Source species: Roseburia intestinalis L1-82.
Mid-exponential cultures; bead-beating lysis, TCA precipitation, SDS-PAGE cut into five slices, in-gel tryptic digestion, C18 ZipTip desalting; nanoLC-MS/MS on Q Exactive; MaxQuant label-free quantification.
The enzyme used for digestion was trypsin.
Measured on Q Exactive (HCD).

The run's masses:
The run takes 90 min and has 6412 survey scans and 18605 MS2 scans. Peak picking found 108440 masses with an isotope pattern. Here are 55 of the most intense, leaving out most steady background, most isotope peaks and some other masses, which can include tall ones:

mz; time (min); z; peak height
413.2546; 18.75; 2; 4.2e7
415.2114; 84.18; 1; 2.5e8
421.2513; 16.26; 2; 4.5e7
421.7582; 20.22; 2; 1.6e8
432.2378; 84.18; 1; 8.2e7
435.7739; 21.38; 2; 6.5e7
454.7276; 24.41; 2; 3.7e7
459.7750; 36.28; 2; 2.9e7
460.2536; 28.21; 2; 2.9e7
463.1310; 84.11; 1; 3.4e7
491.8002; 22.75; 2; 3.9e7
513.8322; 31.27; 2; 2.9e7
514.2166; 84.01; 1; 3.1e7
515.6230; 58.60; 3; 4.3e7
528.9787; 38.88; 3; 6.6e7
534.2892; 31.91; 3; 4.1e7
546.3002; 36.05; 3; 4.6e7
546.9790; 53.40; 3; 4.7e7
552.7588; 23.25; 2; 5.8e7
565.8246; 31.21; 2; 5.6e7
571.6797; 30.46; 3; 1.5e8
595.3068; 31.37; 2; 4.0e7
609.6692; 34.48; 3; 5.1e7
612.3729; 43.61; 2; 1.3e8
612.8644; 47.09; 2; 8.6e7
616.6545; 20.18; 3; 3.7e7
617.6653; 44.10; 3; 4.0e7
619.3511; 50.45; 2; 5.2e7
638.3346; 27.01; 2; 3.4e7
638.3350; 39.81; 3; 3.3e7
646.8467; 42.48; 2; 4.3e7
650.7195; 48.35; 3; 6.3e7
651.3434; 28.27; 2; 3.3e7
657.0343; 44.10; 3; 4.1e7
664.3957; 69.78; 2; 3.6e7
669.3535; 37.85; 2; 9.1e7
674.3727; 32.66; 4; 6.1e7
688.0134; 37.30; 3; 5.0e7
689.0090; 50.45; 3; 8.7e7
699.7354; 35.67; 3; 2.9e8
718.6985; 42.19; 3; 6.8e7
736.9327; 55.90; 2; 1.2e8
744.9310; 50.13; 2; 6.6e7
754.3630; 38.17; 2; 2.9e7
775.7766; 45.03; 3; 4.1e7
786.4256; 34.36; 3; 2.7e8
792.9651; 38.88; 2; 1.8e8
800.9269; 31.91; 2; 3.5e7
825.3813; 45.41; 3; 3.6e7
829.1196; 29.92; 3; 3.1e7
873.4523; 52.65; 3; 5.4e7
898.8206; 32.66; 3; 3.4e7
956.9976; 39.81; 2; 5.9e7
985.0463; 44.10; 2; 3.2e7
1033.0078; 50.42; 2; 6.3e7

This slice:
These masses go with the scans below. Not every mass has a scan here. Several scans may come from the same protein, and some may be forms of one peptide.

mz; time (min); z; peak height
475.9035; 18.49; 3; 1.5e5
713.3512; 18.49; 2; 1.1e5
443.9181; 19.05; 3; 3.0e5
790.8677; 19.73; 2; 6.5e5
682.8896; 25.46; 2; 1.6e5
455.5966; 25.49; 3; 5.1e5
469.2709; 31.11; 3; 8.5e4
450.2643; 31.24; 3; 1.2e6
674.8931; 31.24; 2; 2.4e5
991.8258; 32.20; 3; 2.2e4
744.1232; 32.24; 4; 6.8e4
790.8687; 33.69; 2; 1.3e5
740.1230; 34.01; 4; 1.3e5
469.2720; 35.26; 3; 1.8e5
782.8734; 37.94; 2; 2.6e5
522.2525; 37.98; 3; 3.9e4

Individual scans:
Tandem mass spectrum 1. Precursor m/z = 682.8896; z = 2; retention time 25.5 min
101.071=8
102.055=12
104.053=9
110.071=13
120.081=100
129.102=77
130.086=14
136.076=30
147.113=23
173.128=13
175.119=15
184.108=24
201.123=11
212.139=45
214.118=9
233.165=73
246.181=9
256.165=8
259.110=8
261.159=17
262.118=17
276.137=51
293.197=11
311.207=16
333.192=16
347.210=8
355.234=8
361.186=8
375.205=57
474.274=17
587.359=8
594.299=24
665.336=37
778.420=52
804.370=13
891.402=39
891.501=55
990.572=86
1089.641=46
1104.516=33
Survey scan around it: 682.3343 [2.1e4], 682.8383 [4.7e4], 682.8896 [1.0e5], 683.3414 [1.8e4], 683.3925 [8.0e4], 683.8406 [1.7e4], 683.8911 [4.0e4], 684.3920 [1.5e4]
Annotated peaks:
- 104.053: M immonium
- 120.081: F immonium
- 175.119: y1+
- 212.139: b2-CH4SO+
- 259.110: b2-NH3+
- 262.118: int(GGF)
- 276.137: b2+
- 311.207: b3-CH4SO+
- 333.192: y3+
- 347.210: a3+
- 355.234: int(ILAG)
- 375.205: b3+
- 474.274: b4+
- 587.359: b5+
- 594.299: y6+
- 665.336: y7+
- 778.420: y8+
- 891.501: y9+
- 990.572: y10+
- 1089.641: y11+
Proposed peptide: M(ox)KVVILAGGFGTR, almost certain

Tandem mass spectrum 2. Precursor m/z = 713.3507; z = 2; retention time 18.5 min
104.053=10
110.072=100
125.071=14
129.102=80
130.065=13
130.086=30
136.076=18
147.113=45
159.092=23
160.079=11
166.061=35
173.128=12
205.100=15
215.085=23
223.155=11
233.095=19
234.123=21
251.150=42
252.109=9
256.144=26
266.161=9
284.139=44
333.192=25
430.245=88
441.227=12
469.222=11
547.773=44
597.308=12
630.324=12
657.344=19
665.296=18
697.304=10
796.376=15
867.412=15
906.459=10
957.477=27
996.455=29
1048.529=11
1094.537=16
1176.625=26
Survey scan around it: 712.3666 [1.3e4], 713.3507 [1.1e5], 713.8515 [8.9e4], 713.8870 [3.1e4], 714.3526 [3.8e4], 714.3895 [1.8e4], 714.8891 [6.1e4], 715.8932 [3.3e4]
Annotated peaks:
- 104.053: M immonium
- 110.072: H immonium
- 129.102: y1-H2O+
- 130.086: y1-NH3+
- 147.113: y1+
- 159.092: W immonium
- 205.100: a2+
- 215.085: b2-H2O+
- 233.095: b2+
- 252.109: int(HN)
- 256.144: int(PW-CO)
- 284.139: int(PW)
- 333.192: y2+
- 430.245: y3+
- 441.227: a4+
- 469.222: b4+
- 547.773: y9++
- 597.308: y10++
- 630.324: y5+
- 697.304: b6+
- 796.376: b7+
- 867.412: b8+
- 957.477: y8+
- 996.455: b9+
- 1094.537: y9+
Proposed peptide: MTVHNNVAEPWK, almost certain

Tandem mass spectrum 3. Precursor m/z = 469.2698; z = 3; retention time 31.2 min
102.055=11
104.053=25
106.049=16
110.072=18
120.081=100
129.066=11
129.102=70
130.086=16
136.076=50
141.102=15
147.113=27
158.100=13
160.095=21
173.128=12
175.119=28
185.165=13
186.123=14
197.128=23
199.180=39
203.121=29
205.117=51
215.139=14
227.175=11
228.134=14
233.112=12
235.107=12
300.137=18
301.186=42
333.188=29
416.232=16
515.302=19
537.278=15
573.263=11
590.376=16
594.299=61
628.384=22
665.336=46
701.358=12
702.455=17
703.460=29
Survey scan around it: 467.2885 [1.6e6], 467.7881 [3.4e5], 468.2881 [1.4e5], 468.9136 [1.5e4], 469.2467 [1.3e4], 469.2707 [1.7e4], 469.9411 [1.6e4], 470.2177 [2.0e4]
Annotated peaks:
- 104.053: M immonium
- 120.081: F immonium
- 175.119: y1+
- 300.137: b2-NH3+
- 333.188: y3+
- 416.232: b3+
- 515.302: b4+
- 537.278: y5+
- 594.299: y6+
- 628.384: b5+
- 665.336: y7+
Proposed peptide: MK(cam)VVILAGGFGTR, about even or (cam)-MKVVILAGGFGTR, less likely
The doubt is over which residue is modified.

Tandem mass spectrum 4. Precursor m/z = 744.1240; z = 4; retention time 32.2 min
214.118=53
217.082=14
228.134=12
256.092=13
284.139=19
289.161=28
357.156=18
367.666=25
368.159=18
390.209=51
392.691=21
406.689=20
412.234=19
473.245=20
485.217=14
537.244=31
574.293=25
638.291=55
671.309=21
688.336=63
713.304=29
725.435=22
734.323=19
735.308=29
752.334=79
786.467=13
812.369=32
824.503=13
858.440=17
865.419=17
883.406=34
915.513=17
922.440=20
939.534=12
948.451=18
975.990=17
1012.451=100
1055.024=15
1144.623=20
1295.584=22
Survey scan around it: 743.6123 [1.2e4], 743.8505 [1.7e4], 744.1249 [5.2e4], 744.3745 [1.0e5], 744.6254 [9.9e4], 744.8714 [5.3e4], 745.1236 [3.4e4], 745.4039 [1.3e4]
Annotated peaks:
- 214.118: int(NV)
- 217.082: int(DT)
- 228.134: int(LN)
- 284.139: int(PW)
- 289.161: y3+
- 357.156: b6++
- 367.666: y7-H2O++
- 368.159: y7-NH3++
- 390.209: y4+
- 406.689: b7++
- 412.234: int(PWK)
- 473.245: y5-CH4SO+
- 485.217: b4+
- 537.244: y5+
- 574.293: y6-CH4SO+
- 638.291: y6+
- 688.336: y7-CH4SO+
- 713.304: b6+
- 725.435: int(PWKVTL)
- 734.323: y7-H2O+
- 735.308: y7-NH3+
- 752.334: y7+
- 812.369: b7+
- 858.440: y9-CH4SO+
- 865.419: y8+
- 883.406: b8+
- 922.440: y9+
- 948.451: b9-CH4SO+
- 975.990: b17++
- 1012.451: b9+
- 1055.024: b19++
- 1295.584: b11+
Proposed peptide: M(ox)TVHNNVAEPWKVTLVDTGLNTM(ox)TGGR, almost certain

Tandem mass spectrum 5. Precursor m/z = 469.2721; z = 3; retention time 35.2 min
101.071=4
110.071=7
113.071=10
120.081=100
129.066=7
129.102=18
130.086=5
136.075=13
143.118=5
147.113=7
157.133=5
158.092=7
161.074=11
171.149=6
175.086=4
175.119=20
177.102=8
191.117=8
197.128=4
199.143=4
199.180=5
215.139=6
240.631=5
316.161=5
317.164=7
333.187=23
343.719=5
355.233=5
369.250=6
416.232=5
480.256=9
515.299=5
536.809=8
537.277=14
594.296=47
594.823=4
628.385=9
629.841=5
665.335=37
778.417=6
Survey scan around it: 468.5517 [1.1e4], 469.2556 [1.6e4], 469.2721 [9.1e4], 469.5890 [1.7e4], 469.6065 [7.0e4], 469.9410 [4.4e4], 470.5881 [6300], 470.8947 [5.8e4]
Annotated peaks:
- 101.071: int(AG-CO)
- 120.081: F immonium
- 129.066: int(AG)
- 158.092: y1-NH3+
- 161.074: a1+
- 171.149: int(VV-CO)
- 175.119: y1+
- 199.143: int(VV)
- 240.631: y4++
- 316.161: y3-NH3+
- 317.164: b2+
- 333.187: y3+
- 355.233: int(ILAG)
- 416.232: b3+
- 480.256: y4+
- 515.299: b4+
- 536.809: y11-NH3++
- 537.277: y5+
- 594.296: y6+
- 628.385: b5+
- 665.335: y7+
- 778.417: y8+
Proposed peptide: (cam)-MKVVILAGGFGTR, about even or MK(cam)VVILAGGFGTR, less likely
The doubt is over which residue is modified.

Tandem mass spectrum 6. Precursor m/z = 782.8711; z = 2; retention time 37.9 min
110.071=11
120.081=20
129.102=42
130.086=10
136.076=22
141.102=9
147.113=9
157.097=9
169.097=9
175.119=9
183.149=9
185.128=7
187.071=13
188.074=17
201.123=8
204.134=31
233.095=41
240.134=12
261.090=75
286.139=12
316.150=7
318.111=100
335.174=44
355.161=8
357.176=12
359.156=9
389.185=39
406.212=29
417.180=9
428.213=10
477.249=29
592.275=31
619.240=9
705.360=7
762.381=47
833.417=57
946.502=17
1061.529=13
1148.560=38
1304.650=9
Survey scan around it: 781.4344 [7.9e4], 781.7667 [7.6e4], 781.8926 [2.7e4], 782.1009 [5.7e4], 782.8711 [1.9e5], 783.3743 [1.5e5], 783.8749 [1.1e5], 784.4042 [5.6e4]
Annotated peaks:
- 129.102: y1-H2O+
- 130.086: y1-NH3+
- 147.113: y1+
- 204.134: y2+
- 233.095: a2+
- 261.090: b2+
- 357.176: int(LNE)
- 592.275: y5+
- 705.360: y6+
- 1061.529: y9+
- 1304.650: y11+
Proposed peptide: EMDKLNELWDSGK, highly likely

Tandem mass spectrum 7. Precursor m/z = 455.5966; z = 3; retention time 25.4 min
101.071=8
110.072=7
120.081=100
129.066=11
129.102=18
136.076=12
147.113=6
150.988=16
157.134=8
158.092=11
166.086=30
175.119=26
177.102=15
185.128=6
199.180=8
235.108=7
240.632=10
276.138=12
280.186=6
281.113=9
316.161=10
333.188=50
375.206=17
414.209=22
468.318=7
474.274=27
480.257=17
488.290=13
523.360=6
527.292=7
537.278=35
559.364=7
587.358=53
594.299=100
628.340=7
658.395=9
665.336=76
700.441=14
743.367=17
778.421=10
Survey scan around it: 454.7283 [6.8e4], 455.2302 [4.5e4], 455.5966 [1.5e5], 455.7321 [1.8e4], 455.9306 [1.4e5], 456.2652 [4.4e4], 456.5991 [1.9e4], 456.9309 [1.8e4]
Same neutral mass as scan 1, at another charge and at about the same time. The peaks in common include that scan's b3+, b4+, b5+, y1+, y3+, y6+, y7+ and y8+.
Annotated peaks:
- 101.071: int(AG-CO)
- 120.081: F immonium
- 129.066: int(AG)
- 157.134: int(LA-CO)
- 158.092: y1-NH3+
- 175.119: y1+
- 185.128: int(LA)
- 240.632: y4++
- 276.138: b2+
- 316.161: y3-NH3+
- 333.188: y3+
- 375.206: b3+
- 474.274: b4+
- 480.257: y4+
- 523.360: b5-CH4SO+
- 537.278: y5+
- 559.364: a5+
- 587.358: b5+
- 594.299: y6+
- 665.336: y7+
- 700.441: b6+
- 778.421: y8+
Proposed peptide: M(ox)KVVILAGGFGTR, almost certain
Another precursor seems to contribute: RAADLTDF [z=2] - y1+ 166.086, y2+ 281.113, b4+ 414.209, b5+ 527.292, b6+ 628.340, b7+ 743.367

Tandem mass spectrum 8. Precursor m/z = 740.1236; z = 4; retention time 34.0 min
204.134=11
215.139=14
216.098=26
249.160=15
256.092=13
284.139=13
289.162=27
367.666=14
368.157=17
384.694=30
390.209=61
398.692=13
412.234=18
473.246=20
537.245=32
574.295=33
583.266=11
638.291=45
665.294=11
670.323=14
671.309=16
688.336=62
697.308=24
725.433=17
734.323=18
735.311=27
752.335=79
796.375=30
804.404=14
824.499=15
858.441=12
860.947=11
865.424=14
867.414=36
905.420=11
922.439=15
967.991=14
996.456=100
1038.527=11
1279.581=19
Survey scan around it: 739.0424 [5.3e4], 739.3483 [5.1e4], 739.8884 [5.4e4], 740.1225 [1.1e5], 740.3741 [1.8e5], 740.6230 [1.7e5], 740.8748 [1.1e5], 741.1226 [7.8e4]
Relative to scan 4, the neutral mass is about 16.00 Da lighter. Recurring here: scan 4's y3+, y4+, y5+, y6+, y7+, y8+ and y9+. Shifted by that mass, divided by the ion's charge: scan 4's b6+ to 697.308, b7+ to 796.375, b7++ to 398.692, b8+ to 867.414, b9+ to 996.456.
Annotated peaks:
- 215.139: int(TL)
- 216.098: int(NT)
- 284.139: int(PW)
- 289.162: y3+
- 367.666: y7-H2O++
- 368.157: y7-NH3++
- 390.209: y4+
- 398.692: b7++
- 412.234: int(PWK)
- 473.246: y5-CH4SO+
- 537.245: y5+
- 574.295: b15+++
- 583.266: b5+
- 638.291: y6+
- 688.336: y7-CH4SO+
- 697.308: b6+
- 725.433: int(PWKVTL)
- 734.323: y7-H2O+
- 735.311: y7-NH3+
- 752.335: y7+
- 796.375: b7+
- 804.404: b14++
- 858.441: y9-CH4SO+
- 860.947: b15++
- 865.424: y8+
- 867.414: b8+
- 905.420: y9-NH3+
- 922.439: y9+
- 967.991: b17++
- 996.456: b9+
- 1279.581: b11+
Proposed peptide: MTVHNNVAEPWKVTLVDTGLNTM(ox)TGGR, almost certain

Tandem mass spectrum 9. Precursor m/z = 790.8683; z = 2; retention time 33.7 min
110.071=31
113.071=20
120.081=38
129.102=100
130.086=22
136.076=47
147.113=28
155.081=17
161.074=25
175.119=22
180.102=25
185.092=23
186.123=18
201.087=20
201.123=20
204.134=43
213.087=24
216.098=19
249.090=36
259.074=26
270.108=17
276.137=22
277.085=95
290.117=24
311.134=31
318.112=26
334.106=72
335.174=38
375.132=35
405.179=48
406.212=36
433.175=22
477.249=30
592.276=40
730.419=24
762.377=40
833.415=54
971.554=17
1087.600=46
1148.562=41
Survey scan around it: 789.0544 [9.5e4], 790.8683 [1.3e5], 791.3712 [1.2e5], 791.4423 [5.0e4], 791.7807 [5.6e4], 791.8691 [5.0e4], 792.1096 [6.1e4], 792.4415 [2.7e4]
Relative to scan 6, this peptide measures about 15.99 Da heavier. Recurring here: that scan's y1+, y2+ and y5+. Moved by the same mass: that scan's b2+ to 277.085.
Annotated peaks:
- 129.102: y1-H2O+
- 130.086: y1-NH3+
- 147.113: y1+
- 186.123: y2-H2O+
- 204.134: y2+
- 213.087: b2-CH4SO+
- 249.090: a2+
- 259.074: b2-H2O+
- 277.085: b2+
- 592.276: y5+
Proposed peptide: EM(ox)DKLNELWDSGK, highly likely

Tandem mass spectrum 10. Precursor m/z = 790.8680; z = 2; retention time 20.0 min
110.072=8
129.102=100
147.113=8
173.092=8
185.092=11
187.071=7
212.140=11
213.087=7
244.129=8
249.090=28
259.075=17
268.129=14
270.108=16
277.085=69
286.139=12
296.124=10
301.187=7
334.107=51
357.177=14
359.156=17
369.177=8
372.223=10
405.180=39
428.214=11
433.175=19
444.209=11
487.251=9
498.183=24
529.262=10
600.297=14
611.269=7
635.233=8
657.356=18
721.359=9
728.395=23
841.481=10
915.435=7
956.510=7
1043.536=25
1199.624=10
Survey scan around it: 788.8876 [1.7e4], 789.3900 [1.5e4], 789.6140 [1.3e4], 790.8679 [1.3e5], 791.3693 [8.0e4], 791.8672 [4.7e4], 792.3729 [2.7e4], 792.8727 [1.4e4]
Annotated peaks: -
Proposed peptide: unassigned

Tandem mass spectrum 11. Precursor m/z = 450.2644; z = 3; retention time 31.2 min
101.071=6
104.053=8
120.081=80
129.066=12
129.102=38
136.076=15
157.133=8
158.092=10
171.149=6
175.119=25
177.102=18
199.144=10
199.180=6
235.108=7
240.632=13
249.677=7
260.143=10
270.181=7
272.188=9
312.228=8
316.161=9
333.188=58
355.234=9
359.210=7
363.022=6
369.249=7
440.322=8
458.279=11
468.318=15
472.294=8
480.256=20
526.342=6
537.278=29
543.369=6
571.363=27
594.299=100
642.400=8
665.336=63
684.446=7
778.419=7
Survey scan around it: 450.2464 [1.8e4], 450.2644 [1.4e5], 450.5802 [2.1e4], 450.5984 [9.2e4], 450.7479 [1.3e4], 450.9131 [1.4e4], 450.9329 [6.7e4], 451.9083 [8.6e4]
Compared with scan 1, the neutral mass is about 15.99 Da lighter. The peaks in common include that scan's y1+, y3+, y6+, y7+ and y8+. Moved by the same mass: that scan's b2+ to 260.143, b3+ to 359.210, b4+ to 458.279, b5+ to 571.363.
Annotated peaks:
- 101.071: int(AG-CO)
- 104.053: M immonium
- 120.081: F immonium
- 129.066: int(AG)
- 158.092: y1-NH3+
- 171.149: int(VV-CO)
- 175.119: y1+
- 199.144: int(VV)
- 240.632: y4++
- 260.143: b2+
- 312.228: int(VVI)
- 316.161: y3-NH3+
- 333.188: y3+
- 355.234: int(ILAG)
- 359.210: b3+
- 440.322: int(KVVI)
- 458.279: b4+
- 480.256: y4+
- 537.278: y5+
- 543.369: a5+
- 571.363: b5+
- 594.299: y6+
- 665.336: y7+
- 684.446: b6+
- 778.419: y8+
Proposed peptide: MKVVILAGGFGTR, almost certain

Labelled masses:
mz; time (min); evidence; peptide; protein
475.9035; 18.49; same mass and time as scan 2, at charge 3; MTVHNNVAEPWK; rfbF
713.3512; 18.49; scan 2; MTVHNNVAEPWK; rfbF
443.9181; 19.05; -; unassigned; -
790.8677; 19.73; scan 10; unassigned; -
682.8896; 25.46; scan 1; M(ox)KVVILAGGFGTR; rfbF
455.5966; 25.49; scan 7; M(ox)KVVILAGGFGTR; rfbF
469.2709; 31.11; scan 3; MK(cam)VVILAGGFGTR (only a guess); rfbF, if the peptide is right
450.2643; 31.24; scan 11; MKVVILAGGFGTR; rfbF
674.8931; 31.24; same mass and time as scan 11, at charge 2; MKVVILAGGFGTR; rfbF
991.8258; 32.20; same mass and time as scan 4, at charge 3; M(ox)TVHNNVAEPWKVTLVDTGLNTM(ox)TGGR; rfbF
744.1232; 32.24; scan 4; M(ox)TVHNNVAEPWKVTLVDTGLNTM(ox)TGGR; rfbF
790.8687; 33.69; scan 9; EM(ox)DKLNELWDSGK; a variant or close relative of rfbF
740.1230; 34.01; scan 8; MTVHNNVAEPWKVTLVDTGLNTM(ox)TGGR; rfbF
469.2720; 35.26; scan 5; (cam)-MKVVILAGGFGTR (only a guess); rfbF, if the peptide is right
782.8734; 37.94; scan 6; EMDKLNELWDSGK; a variant or close relative of rfbF
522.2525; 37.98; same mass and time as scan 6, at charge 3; EMDKLNELWDSGK; a variant or close relative of rfbF

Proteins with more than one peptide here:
- Scans 1, 2, 4, 6, 7, 8, 9 and 11: 4 peptides of Glucose-1-phosphate cytidylyltransferase (rfbF, C7G9D9) or of its close relatives. Scans 3 and 5 may belong here too.